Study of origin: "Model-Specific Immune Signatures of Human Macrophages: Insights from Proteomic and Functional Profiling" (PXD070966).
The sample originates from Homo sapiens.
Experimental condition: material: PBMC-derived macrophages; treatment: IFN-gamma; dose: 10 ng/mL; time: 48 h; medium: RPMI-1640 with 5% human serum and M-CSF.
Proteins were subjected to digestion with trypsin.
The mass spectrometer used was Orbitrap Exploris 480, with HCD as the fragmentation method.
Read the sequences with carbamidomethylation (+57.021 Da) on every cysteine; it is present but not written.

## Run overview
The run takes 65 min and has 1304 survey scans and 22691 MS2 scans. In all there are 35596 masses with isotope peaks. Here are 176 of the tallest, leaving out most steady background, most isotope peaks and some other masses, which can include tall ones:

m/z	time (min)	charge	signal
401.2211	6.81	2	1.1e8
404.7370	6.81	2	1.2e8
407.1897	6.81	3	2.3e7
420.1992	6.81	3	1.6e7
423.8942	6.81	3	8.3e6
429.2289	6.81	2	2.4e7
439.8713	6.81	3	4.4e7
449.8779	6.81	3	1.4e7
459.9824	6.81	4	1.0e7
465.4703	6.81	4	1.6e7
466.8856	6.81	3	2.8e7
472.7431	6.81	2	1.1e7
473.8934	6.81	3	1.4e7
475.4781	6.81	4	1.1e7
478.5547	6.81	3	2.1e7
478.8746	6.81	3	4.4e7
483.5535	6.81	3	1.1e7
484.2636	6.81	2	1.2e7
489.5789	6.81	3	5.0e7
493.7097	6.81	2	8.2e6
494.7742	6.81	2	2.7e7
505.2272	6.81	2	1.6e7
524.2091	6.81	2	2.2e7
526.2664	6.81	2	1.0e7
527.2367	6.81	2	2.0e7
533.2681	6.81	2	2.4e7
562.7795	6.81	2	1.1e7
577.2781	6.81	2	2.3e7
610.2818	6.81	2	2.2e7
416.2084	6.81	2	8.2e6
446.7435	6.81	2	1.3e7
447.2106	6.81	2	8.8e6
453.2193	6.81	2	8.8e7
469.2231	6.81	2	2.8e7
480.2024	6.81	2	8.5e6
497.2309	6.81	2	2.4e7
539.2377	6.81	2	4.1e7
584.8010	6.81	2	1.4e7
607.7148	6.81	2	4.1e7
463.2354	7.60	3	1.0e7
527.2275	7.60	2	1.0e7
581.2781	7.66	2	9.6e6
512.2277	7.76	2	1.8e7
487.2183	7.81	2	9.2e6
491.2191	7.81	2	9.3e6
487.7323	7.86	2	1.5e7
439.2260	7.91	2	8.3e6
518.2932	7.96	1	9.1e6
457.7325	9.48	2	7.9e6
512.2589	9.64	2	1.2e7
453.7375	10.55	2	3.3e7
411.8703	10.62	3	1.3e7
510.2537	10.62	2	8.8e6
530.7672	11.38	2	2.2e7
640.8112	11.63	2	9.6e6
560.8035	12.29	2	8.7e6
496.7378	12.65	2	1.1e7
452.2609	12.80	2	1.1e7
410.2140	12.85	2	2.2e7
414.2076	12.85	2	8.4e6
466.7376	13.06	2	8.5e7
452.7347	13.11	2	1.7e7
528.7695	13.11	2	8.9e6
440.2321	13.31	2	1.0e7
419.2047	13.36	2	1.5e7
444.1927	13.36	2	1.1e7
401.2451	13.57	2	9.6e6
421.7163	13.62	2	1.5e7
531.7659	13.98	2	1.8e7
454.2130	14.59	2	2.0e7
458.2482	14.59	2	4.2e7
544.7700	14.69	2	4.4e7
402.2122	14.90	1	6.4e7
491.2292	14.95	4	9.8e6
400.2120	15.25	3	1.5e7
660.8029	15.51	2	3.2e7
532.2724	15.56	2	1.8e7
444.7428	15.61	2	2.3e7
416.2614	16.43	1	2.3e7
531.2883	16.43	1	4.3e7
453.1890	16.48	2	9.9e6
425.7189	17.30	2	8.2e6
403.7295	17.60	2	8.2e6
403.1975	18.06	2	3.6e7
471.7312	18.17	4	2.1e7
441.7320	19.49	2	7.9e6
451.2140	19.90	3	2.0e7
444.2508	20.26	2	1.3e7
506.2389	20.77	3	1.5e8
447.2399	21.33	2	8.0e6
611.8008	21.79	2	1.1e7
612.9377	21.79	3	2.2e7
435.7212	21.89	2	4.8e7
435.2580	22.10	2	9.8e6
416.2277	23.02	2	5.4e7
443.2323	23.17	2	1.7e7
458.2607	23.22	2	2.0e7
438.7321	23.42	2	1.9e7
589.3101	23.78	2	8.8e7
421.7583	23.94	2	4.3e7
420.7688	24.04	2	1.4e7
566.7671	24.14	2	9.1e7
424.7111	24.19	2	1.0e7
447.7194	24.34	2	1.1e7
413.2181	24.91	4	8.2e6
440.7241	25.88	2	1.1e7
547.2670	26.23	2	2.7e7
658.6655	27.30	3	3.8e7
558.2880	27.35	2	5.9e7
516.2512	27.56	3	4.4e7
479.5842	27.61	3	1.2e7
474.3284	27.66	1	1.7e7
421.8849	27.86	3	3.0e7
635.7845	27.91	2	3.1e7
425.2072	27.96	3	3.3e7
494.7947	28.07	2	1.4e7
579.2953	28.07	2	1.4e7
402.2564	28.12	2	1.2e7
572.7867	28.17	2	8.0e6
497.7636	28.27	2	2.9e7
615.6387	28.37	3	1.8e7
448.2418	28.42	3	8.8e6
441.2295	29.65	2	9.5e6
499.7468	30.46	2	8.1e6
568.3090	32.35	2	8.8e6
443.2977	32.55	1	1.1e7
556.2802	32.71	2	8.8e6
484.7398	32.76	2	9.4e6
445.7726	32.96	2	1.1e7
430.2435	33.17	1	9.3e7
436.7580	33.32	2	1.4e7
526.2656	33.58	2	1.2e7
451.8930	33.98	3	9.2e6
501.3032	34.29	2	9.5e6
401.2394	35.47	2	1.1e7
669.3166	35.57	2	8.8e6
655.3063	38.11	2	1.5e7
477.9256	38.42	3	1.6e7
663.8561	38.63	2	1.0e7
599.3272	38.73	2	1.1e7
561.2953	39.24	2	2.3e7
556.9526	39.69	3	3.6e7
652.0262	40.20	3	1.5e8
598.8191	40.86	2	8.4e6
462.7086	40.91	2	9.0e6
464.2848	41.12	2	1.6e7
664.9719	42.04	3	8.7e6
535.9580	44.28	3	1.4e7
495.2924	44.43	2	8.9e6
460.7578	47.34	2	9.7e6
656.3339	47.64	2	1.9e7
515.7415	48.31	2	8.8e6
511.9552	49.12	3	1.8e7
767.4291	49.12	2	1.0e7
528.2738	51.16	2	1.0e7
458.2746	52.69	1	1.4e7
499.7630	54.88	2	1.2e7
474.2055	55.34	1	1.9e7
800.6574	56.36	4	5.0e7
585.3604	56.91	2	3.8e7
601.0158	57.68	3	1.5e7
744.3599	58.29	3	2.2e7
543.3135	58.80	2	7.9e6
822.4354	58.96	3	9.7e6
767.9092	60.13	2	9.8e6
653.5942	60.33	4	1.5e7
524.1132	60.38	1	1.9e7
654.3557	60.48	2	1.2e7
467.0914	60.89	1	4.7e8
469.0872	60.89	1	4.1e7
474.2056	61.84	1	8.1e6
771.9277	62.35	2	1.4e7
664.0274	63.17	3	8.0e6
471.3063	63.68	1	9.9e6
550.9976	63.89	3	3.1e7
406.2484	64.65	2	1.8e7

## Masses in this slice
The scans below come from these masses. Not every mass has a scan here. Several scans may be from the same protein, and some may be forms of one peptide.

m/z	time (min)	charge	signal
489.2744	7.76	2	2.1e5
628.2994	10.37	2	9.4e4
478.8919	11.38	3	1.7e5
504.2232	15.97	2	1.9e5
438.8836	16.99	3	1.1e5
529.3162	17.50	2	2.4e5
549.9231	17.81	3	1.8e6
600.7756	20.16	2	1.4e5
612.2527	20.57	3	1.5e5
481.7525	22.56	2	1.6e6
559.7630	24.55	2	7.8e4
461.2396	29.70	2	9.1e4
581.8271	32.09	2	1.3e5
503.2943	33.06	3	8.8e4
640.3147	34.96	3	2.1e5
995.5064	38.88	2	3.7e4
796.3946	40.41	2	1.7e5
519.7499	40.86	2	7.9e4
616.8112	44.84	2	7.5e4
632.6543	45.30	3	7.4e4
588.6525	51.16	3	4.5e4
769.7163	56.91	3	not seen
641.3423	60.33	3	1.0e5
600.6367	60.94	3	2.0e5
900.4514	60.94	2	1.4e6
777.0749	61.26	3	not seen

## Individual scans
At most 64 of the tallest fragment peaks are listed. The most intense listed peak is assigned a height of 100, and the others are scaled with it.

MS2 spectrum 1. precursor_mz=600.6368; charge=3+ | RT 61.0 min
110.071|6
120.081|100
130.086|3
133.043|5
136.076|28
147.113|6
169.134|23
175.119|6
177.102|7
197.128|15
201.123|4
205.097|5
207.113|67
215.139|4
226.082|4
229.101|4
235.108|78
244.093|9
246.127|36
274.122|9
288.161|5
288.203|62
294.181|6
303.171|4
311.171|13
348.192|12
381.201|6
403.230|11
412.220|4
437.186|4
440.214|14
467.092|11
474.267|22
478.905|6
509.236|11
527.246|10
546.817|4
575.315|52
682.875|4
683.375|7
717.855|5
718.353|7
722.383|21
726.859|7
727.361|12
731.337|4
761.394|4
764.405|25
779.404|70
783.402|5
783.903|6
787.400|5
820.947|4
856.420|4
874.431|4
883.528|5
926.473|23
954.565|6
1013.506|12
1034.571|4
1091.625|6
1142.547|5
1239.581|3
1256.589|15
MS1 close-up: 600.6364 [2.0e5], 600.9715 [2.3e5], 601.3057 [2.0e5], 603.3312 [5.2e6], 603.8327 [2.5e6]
Interpretation: AYLPVNESFGFTADLR, near certain
What each peak is:
F immonium	120.081
Y immonium	136.076
int(PV-CO)	169.134
y1	175.119
int(FG-CO)	177.102
int(PV)	197.128
int(FG)	205.097
a2	207.113
int(NE-H2O)	226.082
b2	235.108
int(NE)	244.093
y5++	288.161
y2	288.203
int(PVN)	311.171
b3	348.192
y7-H2O++	381.201
y3	403.230
int(PVNE)	440.214
y4	474.267
int(PVNES)	527.246
y5	575.315
y13-H2O++	717.855
y13-NH3++	718.353
y6	722.383
y13++	726.859
y13++ iso1	727.361
y7-H2O	761.394
y7	779.404
y14++	783.402
y14++ iso1	783.903
b7	787.400
b8-H2O	856.420
b8	874.431
y8	926.473
y9	1013.506
y10	1142.547
y11	1256.589

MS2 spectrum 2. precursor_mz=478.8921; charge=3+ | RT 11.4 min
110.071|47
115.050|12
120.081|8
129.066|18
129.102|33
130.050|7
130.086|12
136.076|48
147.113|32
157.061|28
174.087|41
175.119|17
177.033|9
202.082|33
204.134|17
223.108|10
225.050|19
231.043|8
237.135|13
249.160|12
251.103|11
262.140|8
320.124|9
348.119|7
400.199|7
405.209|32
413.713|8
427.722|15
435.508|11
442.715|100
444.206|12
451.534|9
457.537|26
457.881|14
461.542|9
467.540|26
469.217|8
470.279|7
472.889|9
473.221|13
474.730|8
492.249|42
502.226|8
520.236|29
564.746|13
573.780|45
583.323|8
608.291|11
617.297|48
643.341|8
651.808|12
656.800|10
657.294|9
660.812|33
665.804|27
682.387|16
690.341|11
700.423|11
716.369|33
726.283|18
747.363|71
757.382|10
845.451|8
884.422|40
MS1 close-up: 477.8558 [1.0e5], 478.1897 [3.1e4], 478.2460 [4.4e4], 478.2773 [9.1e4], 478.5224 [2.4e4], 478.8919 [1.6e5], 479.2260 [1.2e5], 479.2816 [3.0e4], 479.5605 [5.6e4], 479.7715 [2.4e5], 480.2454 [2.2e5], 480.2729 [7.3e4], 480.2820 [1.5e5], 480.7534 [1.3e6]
Interpretation: NSSYVHGGLDSNGK, near certain
What each peak is:
H immonium	110.071
int(GG)	115.050
y1-H2O	129.102
y1-NH3	130.086
Y immonium	136.076
y1	147.113
a2	174.087
b2	202.082
y2	204.134
int(SY-CO)	223.108
int(VH)	237.135
int(SY)	251.103
int(YVH)	400.199
y4	405.209
y9++	442.715
precursor-H2O+++	472.889
precursor-NH3+++	473.221
y10++	492.249
y5-H2O	502.226
y5	520.236
y11++	573.780
y12-H2O++	608.291
y12++	617.297
y13-H2O++	651.808
y13++	660.812
y7	690.341
y8	747.363
y9	884.422

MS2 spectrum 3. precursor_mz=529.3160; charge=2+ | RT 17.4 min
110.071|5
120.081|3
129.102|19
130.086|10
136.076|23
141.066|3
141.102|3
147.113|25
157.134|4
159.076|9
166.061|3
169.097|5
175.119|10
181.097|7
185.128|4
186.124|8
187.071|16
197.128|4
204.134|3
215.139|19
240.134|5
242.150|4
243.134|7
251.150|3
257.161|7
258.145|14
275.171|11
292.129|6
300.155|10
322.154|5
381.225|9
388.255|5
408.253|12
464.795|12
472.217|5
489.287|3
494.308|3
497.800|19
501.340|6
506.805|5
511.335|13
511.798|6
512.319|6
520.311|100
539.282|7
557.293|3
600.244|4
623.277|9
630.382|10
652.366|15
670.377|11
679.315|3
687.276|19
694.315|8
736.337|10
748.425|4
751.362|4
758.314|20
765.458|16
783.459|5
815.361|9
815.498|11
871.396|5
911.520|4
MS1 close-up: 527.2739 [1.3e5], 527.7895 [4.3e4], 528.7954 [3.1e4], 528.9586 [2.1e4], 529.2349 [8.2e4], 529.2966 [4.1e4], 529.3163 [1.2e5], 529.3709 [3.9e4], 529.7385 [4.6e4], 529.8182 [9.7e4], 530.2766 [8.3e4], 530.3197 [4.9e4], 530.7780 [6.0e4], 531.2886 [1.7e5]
Interpretation: LEVTNILQK, near certain
What each peak is:
y1-H2O	129.102
y1-NH3	130.086
y1	147.113
a2	215.139
int(LQ)	242.150
b2	243.134
y2-H2O	257.161
y2-NH3	258.145
y2	275.171
y3	388.255
y7++	408.253
y4	501.340
precursor-H2O++	520.311
b5-H2O	539.282
b5	557.293
b6-H2O	652.366
b6	670.377
b7-H2O	765.458
b7	783.459
y7	815.498
b8	911.520
Probably co-isolated: GELASYDM[+15.9949]R (2+), giving y1 175.119, b2 187.071, b3 300.155, y2 322.154, y4 600.244, y5 687.276, y6 758.314, y7 871.396

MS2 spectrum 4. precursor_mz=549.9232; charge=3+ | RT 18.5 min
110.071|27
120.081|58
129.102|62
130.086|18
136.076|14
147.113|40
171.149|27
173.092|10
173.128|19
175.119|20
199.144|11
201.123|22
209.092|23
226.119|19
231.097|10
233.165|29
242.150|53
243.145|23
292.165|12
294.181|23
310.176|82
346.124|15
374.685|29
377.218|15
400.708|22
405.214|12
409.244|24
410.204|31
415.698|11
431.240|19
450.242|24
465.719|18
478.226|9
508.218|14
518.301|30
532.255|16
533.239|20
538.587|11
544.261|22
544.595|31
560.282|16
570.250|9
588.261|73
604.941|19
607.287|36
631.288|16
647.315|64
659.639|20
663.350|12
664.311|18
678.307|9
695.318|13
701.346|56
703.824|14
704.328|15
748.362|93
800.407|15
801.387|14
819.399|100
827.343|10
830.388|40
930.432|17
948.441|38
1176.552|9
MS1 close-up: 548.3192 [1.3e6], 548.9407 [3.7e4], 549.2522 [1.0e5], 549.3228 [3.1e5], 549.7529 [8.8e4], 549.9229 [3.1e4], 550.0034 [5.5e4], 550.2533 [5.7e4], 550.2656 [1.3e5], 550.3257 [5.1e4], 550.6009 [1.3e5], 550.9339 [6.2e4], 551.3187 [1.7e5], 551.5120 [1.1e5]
Interpretation: unknown

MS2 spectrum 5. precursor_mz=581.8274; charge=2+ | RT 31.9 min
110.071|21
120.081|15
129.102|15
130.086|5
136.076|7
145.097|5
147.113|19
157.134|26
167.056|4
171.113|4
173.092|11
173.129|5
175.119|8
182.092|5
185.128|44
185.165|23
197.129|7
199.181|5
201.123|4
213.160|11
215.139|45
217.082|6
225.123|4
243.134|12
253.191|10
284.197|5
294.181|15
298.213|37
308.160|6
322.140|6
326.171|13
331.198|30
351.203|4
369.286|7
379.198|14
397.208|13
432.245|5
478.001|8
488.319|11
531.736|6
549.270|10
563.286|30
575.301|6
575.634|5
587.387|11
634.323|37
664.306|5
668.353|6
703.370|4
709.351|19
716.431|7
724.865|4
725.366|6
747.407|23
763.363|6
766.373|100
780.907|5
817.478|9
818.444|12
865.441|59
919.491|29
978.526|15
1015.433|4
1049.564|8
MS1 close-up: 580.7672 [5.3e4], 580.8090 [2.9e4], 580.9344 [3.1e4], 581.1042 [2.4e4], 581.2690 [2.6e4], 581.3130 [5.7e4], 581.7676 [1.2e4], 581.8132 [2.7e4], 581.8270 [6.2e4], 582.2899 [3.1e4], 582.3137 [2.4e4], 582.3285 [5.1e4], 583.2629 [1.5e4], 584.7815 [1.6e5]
Interpretation: LAIVGGGYTPSK, near certain
What each peak is:
y1-H2O	129.102
y1-NH3	130.086
Y immonium	136.076
y1	147.113
a2	157.134
b2	185.128
int(IV-CO)	185.165
int(IV)	213.160
int(AIV)	284.197
b3	298.213
int(GYT)	322.140
y3	331.198
y4	432.245
y6-H2O	634.323
y7	709.351
y8	766.373
y9	865.441
y10	978.526
y11	1049.564

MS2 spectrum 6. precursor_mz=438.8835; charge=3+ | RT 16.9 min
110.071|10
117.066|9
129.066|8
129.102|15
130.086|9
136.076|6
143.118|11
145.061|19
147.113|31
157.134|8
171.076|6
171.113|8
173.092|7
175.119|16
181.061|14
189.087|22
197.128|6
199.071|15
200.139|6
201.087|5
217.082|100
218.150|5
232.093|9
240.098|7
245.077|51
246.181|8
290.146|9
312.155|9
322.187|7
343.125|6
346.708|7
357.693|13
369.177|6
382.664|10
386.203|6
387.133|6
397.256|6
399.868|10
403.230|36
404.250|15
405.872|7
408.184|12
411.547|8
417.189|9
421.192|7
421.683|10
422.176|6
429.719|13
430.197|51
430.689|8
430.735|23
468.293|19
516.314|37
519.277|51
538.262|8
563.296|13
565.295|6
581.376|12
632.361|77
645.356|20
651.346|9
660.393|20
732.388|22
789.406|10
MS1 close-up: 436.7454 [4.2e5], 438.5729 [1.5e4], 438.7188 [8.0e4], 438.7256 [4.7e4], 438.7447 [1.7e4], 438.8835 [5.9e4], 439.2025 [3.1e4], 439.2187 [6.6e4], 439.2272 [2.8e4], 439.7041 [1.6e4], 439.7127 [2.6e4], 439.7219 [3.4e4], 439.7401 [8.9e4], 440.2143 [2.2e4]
Interpretation: EQM[+15.9949]EAEIAHLK, very likely
What each peak is:
H immonium	110.071
y1-H2O	129.102
y1-NH3	130.086
y1	147.113
b2-H2O	240.098
y6-H2O++	346.708
b3-H2O	387.133
y3	397.256
y4	468.293
y5	581.376

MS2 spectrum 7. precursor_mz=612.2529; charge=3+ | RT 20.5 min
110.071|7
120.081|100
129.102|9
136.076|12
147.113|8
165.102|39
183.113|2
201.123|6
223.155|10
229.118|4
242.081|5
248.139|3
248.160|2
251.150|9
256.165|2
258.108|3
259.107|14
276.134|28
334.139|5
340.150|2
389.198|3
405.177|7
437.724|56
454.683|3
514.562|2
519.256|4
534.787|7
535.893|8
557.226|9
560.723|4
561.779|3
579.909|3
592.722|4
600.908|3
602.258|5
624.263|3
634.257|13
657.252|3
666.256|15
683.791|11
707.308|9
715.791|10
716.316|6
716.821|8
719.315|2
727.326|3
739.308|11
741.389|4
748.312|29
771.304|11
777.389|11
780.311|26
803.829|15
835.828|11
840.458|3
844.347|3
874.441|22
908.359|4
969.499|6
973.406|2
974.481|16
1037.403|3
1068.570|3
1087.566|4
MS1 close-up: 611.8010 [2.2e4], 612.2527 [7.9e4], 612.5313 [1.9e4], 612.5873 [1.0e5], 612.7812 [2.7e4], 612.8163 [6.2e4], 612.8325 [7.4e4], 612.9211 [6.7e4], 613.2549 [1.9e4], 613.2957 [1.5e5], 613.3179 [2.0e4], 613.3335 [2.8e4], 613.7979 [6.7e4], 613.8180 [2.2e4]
Interpretation: FQEVFM[+15.9949]EHMSNM[+31.9898]EK, toss-up; or FQEVFM[+15.9949]EHM[+31.9898]SNMEK, long shot
The peaks do not settle the modification site.
What each peak is (first sequence):
H immonium	110.071
F immonium	120.081
y1-H2O	129.102
y1	147.113
a2	248.139
b2-NH3	259.107
b2	276.134
b3	405.177
y7++	454.683
y9-CH4SO++	560.723
y9++	592.722
y10-CH4SO++	634.257
y10-H2O++	657.252
y10++	666.256
y11-CH4SO++	683.791
y11++	715.791
y6	771.304
y13++	844.347
y7	908.359
y8	1037.403

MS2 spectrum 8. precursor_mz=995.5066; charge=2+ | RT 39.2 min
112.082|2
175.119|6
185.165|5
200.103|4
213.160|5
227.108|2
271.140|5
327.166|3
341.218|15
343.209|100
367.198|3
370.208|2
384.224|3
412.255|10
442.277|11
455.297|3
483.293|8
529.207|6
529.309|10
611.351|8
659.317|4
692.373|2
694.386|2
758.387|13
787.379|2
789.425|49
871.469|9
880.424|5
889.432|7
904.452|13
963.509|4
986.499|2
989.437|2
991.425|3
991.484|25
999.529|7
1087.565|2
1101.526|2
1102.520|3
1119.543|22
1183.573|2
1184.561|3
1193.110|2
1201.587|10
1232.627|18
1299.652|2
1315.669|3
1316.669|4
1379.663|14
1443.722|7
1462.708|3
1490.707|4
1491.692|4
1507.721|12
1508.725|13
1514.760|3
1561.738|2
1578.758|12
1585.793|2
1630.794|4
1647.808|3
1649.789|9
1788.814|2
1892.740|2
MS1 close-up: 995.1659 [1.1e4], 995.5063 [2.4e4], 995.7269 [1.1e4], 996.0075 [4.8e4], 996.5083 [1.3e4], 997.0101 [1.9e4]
Interpretation: LVQAAQM[+15.9949]LQSDPYSVPAR, near certain
What each peak is:
y1	175.119
a2	185.165
int(QA)	200.103
b2	213.160
int(QAA)	271.140
b3	341.218
y3	343.209
int(VQAA)	370.208
b4	412.255
y4	442.277
a5	455.297
b5	483.293
y5	529.309
b6	611.351
y6	692.373
b7-CH4SO	694.386
b7	758.387
y7	789.425
b8	871.469
y16-H2O++	880.424
y16++	889.432
y8	904.452
precursor-CH4SO++	963.509
precursor-H2O++	986.499
y9	991.484
b9	999.529
y10-H2O	1101.526
y10-NH3	1102.520
y10	1119.543
b11-H2O	1183.573
b11-NH3	1184.561
b11	1201.587
y11	1232.627
y12-CH4SO	1315.669
y12	1379.663
y13-CH4SO	1443.722
y13-NH3	1490.707
y13	1507.721
y13 iso1	1508.725
y14-CH4SO	1514.760
y14-NH3	1561.738
y14	1578.758
y15-CH4SO	1585.793
b15	1647.808
y15	1649.789

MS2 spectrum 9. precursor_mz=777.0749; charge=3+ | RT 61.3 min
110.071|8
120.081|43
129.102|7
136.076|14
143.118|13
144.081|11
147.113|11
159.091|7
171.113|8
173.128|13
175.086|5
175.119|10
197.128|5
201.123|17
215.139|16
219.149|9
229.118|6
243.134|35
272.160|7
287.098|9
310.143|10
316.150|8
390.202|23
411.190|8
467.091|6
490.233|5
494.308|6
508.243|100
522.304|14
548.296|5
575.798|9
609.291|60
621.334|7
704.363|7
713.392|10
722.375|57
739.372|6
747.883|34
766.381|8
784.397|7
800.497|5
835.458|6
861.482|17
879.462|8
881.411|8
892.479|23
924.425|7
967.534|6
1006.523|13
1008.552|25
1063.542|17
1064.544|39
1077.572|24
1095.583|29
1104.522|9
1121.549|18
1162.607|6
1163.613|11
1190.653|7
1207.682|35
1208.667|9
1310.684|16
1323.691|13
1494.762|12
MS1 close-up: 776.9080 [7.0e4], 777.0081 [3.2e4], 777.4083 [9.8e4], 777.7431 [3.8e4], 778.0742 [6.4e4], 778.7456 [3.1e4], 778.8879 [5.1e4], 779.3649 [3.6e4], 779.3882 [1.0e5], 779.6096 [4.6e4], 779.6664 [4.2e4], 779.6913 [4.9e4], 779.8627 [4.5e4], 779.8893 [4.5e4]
Interpretation: GITLHPELFSIDNGLLTPTM[+31.9898]K, very likely
What each peak is:
H immonium	110.071
F immonium	120.081
y1-H2O	129.102
a2	143.118
y1	147.113
b2	171.113
int(SI-CO)	173.128
int(IT-H2O)	197.128
int(SI)	201.123
int(IT)	215.139
int(ID)	229.118
int(EL)	243.134
b3	272.160
int(DNG)	287.098
y2	310.143
int(SID)	316.150
int(ELF)	390.202
y3	411.190
y4-H2O	490.233
a5	494.308
y4	508.243
b5	522.304
b10++	548.296
y5	609.291
y6-H2O	704.363
y6	722.375
b14-NH3++	739.372
b14++	747.883
y7	835.458
b8	861.482
y8	892.479
y9	1006.523
b9	1008.552
b10-H2O	1077.572
b10	1095.583
y10-NH3	1104.522
y10	1121.549
b11-H2O	1190.653
b11	1208.667
b12	1323.691
b14	1494.762

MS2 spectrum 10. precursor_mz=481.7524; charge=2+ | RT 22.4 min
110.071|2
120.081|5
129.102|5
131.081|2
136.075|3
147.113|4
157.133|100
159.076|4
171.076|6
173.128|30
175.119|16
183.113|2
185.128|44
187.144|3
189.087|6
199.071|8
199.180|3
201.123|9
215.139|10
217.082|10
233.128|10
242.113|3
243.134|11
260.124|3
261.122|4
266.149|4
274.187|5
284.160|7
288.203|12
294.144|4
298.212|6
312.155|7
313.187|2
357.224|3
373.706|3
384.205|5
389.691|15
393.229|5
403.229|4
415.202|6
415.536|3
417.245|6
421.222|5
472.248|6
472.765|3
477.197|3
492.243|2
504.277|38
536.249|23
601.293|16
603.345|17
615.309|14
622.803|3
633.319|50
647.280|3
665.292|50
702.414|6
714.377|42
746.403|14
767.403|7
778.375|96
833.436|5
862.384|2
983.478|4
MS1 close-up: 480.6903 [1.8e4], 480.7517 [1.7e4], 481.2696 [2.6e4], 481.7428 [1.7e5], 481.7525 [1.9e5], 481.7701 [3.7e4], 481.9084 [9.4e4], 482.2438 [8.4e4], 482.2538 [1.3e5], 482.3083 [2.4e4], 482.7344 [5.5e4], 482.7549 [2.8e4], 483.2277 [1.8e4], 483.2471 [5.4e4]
Interpretation: AILEDM[+15.9949]VR, near certain
What each peak is:
a2	157.133
y1	175.119
b2	185.128
int(LE-CO)	215.139
int(LE)	243.134
y2	274.187
b3	298.212
y3-CH4SO	357.224
y6++	389.691
y3	421.222
y4-CH4SO	472.248
y4	536.249
y5-CH4SO	601.293
y5-H2O	647.280
y5	665.292
y6-CH4SO	714.377
y6	778.375
Probably co-isolated: TGTVSLEVR (2+), giving b2 159.076, b3 260.124, y3 403.229, y5 603.345, y6 702.414

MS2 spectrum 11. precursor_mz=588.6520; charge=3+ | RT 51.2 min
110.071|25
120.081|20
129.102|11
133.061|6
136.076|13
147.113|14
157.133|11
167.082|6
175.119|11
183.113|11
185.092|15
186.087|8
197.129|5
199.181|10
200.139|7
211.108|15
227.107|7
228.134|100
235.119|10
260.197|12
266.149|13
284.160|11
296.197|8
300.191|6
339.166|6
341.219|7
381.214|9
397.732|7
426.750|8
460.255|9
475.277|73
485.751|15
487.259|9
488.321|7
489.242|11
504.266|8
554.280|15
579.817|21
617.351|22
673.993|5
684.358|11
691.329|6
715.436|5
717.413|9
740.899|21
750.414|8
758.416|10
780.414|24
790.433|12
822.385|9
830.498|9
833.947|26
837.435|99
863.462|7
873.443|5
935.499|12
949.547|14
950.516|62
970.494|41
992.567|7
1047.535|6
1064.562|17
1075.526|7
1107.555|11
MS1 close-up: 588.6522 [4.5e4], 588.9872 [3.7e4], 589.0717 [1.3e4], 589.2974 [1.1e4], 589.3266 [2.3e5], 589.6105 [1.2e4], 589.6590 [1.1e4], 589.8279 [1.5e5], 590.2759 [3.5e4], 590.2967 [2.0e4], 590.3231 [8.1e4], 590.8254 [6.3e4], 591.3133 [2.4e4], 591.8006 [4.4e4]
Interpretation: PSVLFLHPDLGVGGAER, near certain
What each peak is:
H immonium	110.071
F immonium	120.081
b2-H2O	167.082
y1	175.119
b2	185.092
int(GGA)	186.087
b3-H2O	266.149
b3	284.160
int(SVL)	300.191
b7++	397.732
y10++	485.751
y5	489.242
y11++	554.280
b11-H2O++	579.817
y13++	684.358
y14++	740.899
y8	758.416
y15++	790.433
y16++	833.947
y9	873.443
y10	970.494
y11	1107.555

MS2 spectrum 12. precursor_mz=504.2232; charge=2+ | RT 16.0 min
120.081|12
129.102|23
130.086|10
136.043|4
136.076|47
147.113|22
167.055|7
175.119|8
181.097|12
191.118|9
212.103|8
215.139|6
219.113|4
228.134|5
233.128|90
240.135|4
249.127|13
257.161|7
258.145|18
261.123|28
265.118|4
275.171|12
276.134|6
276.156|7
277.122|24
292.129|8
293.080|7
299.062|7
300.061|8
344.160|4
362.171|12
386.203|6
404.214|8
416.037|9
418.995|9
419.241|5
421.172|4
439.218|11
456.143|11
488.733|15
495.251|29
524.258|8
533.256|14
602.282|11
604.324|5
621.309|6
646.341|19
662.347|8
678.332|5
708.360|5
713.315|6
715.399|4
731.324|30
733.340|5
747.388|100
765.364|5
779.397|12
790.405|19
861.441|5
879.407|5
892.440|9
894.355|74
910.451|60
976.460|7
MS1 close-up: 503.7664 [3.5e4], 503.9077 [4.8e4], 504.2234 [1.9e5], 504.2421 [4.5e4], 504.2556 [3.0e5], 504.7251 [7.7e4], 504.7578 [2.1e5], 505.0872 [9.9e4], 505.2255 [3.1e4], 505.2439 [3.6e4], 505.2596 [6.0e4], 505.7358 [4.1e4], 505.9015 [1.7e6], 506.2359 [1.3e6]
Interpretation: IM[+31.9898]EYYEK, very likely
What each peak is:
y1-H2O	129.102
y1-NH3	130.086
Y immonium	136.076
y1	147.113
a2	249.127
y2-H2O	258.145
y2	276.156
b2	277.122
y3	439.218
int(M[+31.9898]EY)	456.143
y4	602.282
y5-H2O	713.315
y5	731.324
y6	894.355

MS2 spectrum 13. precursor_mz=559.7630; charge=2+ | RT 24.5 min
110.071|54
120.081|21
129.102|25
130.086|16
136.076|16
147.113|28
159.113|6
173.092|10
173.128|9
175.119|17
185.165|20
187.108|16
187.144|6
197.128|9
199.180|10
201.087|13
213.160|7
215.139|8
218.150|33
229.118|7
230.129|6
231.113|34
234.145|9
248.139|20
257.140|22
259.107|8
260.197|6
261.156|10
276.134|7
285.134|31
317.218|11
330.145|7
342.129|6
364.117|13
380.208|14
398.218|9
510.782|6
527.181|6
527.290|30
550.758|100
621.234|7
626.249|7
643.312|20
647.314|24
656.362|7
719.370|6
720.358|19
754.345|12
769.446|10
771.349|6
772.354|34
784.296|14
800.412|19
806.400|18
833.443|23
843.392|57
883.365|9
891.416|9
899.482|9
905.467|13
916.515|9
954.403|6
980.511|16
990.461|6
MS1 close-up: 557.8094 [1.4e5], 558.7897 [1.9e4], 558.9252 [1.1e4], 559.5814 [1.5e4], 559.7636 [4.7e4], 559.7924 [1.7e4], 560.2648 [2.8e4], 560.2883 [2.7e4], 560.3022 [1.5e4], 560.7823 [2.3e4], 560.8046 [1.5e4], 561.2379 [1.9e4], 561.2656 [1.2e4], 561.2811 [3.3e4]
Interpretation: QFAEM[+31.9898]YVAK, very likely
What each peak is:
F immonium	120.081
y1-H2O	129.102
y1-NH3	130.086
Y immonium	136.076
y1	147.113
int(AE-CO)	173.092
int(AE)	201.087
y2	218.150
a2	248.139
b2-NH3	259.107
b2	276.134
y3	317.218
b3-NH3	330.145
int(AEM[+31.9898])	364.117
int(AEM[+31.9898]Y)	527.181
precursor-H2O++	550.758
b5-H2O	621.234
y5	643.312
y6-H2O	754.345
y6	772.354
b6-H2O	784.296
y7	843.392
b7-H2O	883.365
b8-H2O	954.403
y8	990.461

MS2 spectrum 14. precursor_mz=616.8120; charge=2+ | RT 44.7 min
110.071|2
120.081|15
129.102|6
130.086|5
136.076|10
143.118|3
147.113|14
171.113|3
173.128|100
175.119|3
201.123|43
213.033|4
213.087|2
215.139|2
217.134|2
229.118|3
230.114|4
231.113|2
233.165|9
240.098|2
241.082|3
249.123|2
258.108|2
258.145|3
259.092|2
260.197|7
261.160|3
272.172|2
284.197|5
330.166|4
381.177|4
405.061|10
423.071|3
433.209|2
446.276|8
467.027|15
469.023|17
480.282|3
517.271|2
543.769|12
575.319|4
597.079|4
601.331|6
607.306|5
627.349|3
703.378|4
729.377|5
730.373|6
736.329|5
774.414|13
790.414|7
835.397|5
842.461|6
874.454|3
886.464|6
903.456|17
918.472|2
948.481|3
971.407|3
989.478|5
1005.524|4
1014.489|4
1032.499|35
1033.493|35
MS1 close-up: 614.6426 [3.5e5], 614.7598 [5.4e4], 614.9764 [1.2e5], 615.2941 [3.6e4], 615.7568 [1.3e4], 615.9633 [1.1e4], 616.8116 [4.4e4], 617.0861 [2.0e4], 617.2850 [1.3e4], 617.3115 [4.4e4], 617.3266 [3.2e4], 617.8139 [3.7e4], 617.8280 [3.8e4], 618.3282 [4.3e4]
Interpretation: SLEEAQEWLK, near certain
What each peak is:
y1-H2O	129.102
y1-NH3	130.086
y1	147.113
a2	173.128
b2	201.123
int(QE-CO)	230.114
int(QE-H2O)	240.098
int(EE-H2O)	241.082
int(QE)	258.108
int(EE)	259.092
y2	260.197
b3	330.166
y3	446.276
y4	575.319
y5	703.378
y6	774.414
y7	903.456
y8-H2O	1014.489
y8	1032.499

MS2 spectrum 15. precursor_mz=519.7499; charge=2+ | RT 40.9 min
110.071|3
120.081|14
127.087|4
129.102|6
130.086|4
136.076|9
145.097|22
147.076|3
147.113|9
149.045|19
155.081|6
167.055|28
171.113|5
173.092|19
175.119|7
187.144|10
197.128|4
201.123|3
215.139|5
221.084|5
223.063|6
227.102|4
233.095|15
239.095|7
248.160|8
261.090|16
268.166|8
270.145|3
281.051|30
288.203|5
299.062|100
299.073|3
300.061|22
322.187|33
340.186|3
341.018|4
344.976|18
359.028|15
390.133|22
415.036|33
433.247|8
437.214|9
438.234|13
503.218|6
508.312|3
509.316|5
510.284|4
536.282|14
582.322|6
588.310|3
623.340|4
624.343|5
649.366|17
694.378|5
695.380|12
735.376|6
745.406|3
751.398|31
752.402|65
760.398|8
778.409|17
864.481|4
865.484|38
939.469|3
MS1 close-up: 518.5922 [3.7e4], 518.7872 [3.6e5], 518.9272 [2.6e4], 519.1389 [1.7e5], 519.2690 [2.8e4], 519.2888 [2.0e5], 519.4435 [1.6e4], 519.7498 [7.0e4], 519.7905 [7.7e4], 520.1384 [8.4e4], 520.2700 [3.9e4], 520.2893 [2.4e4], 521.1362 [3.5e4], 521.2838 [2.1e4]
Interpretation: M[+15.9949]P[+15.9949]ELVDFR, very likely
What each peak is:
F immonium	120.081
y1	175.119
a2	233.095
b2	261.090
y2	322.187
b3	390.133
y3	437.214
b4	503.218
y4	536.282
y5	649.366
y6-H2O	760.398
y6	778.409

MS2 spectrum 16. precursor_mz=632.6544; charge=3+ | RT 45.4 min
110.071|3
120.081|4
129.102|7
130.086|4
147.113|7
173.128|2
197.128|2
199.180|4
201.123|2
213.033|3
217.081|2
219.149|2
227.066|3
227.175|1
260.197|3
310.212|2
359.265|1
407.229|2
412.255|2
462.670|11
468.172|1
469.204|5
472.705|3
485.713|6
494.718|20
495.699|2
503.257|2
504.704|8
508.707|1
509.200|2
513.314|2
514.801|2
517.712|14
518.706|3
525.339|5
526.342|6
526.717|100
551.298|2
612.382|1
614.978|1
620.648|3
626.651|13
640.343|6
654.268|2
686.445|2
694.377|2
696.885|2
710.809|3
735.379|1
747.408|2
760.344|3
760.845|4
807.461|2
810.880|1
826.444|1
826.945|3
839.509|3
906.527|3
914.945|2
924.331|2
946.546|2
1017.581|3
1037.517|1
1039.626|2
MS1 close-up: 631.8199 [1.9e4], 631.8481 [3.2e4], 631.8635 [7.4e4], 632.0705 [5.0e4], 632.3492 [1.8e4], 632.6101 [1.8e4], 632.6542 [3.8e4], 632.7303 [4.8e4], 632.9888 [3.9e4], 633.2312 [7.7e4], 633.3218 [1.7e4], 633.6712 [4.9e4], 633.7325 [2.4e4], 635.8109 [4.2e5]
Interpretation: EDGTTLHDGFHDLVVLK, near certain
What each peak is:
H immonium	110.071
F immonium	120.081
y1-H2O	129.102
y1-NH3	130.086
y1	147.113
a2	217.081
b2-H2O	227.066
y2	260.197
y3	359.265
y7++	412.255
y15+++	551.298
precursor-H2O+++	626.651
y11++	640.343
b12-H2O++	654.268
y6	686.445
y12++	696.885
b13-H2O++	710.809
y13++	747.408
b14-H2O++	760.344
b14-H2O++ iso1	760.845
y15++	826.444
y15++ iso1	826.945

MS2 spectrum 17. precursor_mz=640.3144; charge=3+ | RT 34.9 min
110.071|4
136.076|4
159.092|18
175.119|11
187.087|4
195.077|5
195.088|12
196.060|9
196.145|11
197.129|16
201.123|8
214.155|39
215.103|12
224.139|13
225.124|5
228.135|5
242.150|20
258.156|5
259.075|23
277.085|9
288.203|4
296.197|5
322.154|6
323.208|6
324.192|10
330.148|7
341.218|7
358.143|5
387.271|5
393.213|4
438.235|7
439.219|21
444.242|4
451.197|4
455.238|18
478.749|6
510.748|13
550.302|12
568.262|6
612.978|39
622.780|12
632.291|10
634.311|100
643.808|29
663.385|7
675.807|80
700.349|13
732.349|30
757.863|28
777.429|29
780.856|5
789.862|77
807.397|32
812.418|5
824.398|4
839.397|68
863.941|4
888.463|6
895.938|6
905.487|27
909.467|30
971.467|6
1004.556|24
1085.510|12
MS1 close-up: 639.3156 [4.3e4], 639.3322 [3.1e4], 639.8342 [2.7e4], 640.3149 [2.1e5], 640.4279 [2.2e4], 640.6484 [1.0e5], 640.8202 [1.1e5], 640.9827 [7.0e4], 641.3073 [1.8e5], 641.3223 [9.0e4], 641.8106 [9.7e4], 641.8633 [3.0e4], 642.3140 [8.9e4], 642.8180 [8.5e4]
Interpretation: QLVDISQDNALRDEM[+15.9949]R, near certain
What each peak is:
y1	175.119
int(IS)	201.123
a2	214.155
int(VD)	215.103
b2-H2O	224.139
b2-NH3	225.124
b2	242.150
y2-CH4SO	258.156
int(EM[+15.9949]-H2O)	259.075
int(EM[+15.9949])	277.085
y2	322.154
b3-H2O	323.208
b3-NH3	324.192
b3	341.218
b4-H2O	438.235
b4-NH3	439.219
y3	451.197
y8-CH4SO++	478.749
y8++	510.748
y9++	568.262
y10++	632.291
precursor-H2O+++	634.311
y11-CH4SO++	643.808
y11++	675.807
y12-CH4SO++	700.349
y12++	732.349
y13-CH4SO++	757.863
y13-H2O++	780.856
y13++	789.862
y14-CH4SO++	807.397
y14++	839.397
y15-CH4SO++	863.941
y15++	895.938

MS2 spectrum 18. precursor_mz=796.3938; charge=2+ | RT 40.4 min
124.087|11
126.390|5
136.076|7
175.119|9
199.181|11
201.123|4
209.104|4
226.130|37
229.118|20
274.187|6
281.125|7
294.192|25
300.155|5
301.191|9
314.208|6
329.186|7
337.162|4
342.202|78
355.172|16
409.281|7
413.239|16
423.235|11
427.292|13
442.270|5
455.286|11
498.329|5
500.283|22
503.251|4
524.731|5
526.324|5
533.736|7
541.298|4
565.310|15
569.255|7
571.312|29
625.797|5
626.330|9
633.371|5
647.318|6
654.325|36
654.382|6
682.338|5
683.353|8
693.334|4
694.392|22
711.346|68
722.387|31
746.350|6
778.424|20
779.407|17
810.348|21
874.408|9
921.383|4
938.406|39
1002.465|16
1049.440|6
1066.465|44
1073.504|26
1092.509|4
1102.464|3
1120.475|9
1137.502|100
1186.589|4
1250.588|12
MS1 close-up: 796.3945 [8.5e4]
Interpretation: LDLIAQQM[+31.9898]M[+15.9949]PEVR, very likely
What each peak is:
y1	175.119
a2	201.123
b2	229.118
y2	274.187
a3	314.208
b3	342.202
int(DLIA)	413.239
a4	427.292
b4	455.286
a5	498.329
y4	500.283
y8-H2O++	524.731
b5	526.324
y8++	533.736
y9++	569.255
y10++	625.797
y5	647.318
b6	654.382
y11++	682.338
y6-CH4SO	746.350
y6	810.348
y7-CH4SO	874.408
y7-NH3	921.383
y7	938.406
y8-CH4SO	1002.465
y8-NH3	1049.440
y8	1066.465
y9-CH4SO	1073.504
b9	1092.509
y9-NH3	1120.475
y9	1137.502
y10-CH4SO	1186.589
y10	1250.588

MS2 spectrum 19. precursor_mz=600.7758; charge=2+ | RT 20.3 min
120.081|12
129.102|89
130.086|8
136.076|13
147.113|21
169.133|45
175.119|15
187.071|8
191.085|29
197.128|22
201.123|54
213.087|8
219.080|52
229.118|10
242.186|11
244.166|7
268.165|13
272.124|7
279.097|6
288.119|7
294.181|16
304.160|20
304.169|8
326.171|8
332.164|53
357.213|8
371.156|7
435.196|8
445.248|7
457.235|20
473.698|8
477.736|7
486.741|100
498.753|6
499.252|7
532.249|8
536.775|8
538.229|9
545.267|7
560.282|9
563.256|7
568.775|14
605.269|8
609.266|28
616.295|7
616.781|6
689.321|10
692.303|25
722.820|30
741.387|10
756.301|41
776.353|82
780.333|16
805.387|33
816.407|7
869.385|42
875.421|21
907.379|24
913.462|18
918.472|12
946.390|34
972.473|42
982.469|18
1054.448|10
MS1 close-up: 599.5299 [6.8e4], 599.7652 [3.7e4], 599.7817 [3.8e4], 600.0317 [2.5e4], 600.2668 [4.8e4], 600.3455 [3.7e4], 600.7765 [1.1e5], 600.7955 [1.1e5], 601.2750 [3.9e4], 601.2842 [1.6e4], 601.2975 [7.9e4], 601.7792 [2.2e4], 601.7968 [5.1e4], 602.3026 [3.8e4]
Interpretation: M[+15.9949]ALLM[+31.9898]AEMSR, toss-up; or M[+15.9949]ALLMAEM[+31.9898]SR, long shot
The peaks do not settle the modification site.
What each peak is (first sequence):
y1	175.119
a2	191.085
b2	219.080
b3-CH4SO	268.165
a3	304.169
b3	332.164
y7++	435.196
b4	445.248
precursor-CH4SO++	568.775
y6	756.301
y7	869.385
y8	982.469

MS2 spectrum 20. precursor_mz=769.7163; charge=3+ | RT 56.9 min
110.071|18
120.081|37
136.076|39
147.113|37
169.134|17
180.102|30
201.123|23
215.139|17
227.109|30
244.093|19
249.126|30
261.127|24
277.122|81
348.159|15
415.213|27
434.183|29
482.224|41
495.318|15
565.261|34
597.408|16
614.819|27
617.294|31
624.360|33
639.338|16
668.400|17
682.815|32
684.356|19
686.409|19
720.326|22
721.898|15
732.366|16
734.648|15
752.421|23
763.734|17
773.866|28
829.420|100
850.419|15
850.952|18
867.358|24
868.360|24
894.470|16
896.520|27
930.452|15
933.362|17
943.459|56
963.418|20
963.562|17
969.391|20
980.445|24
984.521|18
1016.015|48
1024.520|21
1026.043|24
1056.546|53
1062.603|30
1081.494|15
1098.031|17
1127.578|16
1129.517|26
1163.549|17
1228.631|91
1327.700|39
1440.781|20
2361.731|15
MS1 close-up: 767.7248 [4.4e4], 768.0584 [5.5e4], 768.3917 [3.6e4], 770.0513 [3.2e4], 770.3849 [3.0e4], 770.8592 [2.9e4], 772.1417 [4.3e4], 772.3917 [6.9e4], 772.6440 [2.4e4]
Interpretation: LM[+31.9898]NESLM[+15.9949]LVTALNPHIGYDK, very likely
What each peak is:
H immonium	110.071
Y immonium	136.076
y1	147.113
int(SL)	201.123
int(NE)	244.093
a2	249.126
int(LM[+15.9949])	261.127
b2	277.122
int(SLM[+15.9949])	348.159
y7++	415.213
y4	482.224
y11++	614.819
b6	720.326
y6	732.366
y7	829.420
y15++	850.952
b7	867.358
b7 iso1	868.360
y16++	894.470
y8	943.459
b8-NH3	963.418
b8	980.445
y18++	1016.015
y9	1056.546
y10	1127.578
y11	1228.631
y12	1327.700
y13	1440.781

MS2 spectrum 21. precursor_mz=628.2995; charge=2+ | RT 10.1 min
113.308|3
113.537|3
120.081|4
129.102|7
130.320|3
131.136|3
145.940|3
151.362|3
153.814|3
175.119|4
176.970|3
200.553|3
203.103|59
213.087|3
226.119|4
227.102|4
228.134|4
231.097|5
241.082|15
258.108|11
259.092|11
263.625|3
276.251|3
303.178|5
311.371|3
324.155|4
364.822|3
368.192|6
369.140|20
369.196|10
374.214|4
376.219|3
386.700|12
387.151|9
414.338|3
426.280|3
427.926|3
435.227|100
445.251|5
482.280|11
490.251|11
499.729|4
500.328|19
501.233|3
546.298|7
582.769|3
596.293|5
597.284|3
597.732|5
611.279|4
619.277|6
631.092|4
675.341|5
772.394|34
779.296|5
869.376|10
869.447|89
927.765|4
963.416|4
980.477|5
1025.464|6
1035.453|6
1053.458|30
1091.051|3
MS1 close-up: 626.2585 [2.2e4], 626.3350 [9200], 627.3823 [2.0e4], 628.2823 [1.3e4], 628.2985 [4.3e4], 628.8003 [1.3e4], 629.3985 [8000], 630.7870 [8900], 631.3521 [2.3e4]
Interpretation: EEQPPETAAQR, near certain
What each peak is:
y1	175.119
int(QP)	226.119
int(PE)	227.102
a2	231.097
b2-H2O	241.082
int(EQ)	258.108
b2	259.092
y2	303.178
int(PPE)	324.155
b3-H2O	369.140
y3	374.214
y7++	386.700
b3	387.151
y8++	435.227
y4	445.251
y9-H2O++	490.251
y5	546.298
y6	675.341
y7	772.394
y8	869.447
y9-NH3	980.477

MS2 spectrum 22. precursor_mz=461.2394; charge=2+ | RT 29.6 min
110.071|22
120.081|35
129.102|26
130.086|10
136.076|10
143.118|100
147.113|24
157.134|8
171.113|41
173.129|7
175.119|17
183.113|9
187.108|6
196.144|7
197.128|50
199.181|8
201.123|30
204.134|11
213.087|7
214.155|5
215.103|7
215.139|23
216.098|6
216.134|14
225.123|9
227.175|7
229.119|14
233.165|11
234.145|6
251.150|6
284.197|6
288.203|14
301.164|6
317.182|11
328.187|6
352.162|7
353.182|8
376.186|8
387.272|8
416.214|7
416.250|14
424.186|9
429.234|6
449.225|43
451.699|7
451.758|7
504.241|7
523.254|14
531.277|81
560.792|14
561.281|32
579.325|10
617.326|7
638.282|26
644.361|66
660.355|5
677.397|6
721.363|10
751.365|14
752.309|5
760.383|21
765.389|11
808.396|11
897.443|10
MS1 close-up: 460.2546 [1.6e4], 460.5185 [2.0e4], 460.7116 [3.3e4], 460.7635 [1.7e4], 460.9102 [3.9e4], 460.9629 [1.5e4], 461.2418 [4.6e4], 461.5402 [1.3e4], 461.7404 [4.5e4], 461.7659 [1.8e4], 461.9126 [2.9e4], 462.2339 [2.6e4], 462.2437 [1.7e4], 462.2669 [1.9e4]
Interpretation: LSVCVSEK, very likely
What each peak is:
y1-H2O	129.102
y1-NH3	130.086
y1	147.113
a2	173.129
b2-H2O	183.113
b2	201.123
y6	721.363
y7	808.396

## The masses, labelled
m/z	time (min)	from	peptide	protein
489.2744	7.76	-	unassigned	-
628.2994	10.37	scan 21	EEQPPETAAQR	ERO1A
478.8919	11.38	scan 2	NSSYVHGGLDSNGK	G3BP1
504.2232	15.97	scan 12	IM[+31.9898]EYYEK	ATP6V1E1 (or a close relative)
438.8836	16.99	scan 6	EQM[+15.9949]EAEIAHLK	KTN1
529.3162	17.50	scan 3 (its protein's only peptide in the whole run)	LEVTNILQK	RPGRIP1 (rests on one peptide)
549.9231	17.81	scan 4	unassigned	-
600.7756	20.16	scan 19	M[+15.9949]ALLM[+31.9898]AEMSR (site uncertain)	VCL
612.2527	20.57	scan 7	FQEVFM[+15.9949]EHMSNM[+31.9898]EK (site uncertain)	MSR1
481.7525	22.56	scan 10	AILEDM[+15.9949]VR	ACSL1 (or a close relative)
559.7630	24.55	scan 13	QFAEM[+31.9898]YVAK	EEF2
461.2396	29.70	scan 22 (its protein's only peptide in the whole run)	LSVCVSEK	DIS3L2 (rests on one peptide)
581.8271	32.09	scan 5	LAIVGGGYTPSK	DHRS9
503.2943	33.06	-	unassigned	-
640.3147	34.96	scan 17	QLVDISQDNALRDEM[+15.9949]R	SH3BGRL3
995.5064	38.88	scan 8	LVQAAQM[+15.9949]LQSDPYSVPAR	VCL
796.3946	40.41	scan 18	LDLIAQQM[+31.9898]M[+15.9949]PEVR	ATP6V1E1
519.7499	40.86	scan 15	M[+15.9949]P[+15.9949]ELVDFR	ACSL1
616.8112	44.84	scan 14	SLEEAQEWLK	ECHDC1
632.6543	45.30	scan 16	EDGTTLHDGFHDLVVLK	DOCK2
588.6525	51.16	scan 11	PSVLFLHPDLGVGGAER	ALG2
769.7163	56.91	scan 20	LM[+31.9898]NESLM[+15.9949]LVTALNPHIGYDK	FH
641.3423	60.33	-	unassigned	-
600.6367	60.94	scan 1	AYLPVNESFGFTADLR	EEF2
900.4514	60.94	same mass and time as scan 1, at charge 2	AYLPVNESFGFTADLR	EEF2
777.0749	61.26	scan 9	GITLHPELFSIDNGLLTPTM[+31.9898]K	ACSL1

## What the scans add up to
- Scans 1 and 13: 2 peptides of Elongation factor 2 (EEF2, P13639). These scans cover residues 227-235 and 786-801 of its 858 residues.
- Scans 8 and 19: 2 peptides of Vinculin (VCL, P18206). These scans cover residues 88-105 and 994-1003 of its 1134 residues.
- Scans 9, 10 and 15: 3 peptides of Long-chain-fatty-acid--CoA ligase 1 (ACSL1, P33121). These scans cover residues 12-19, 633-640 and 655-675 of its 698 residues. 1 of the peptides could also come from a close relative.
- Scans 12 and 18: 2 peptides of V-type proton ATPase subunit E 1 (ATP6V1E1, P36543). These scans cover residues 53-59 and 200-212 of its 226 residues. 1 of the peptides could also come from a close relative.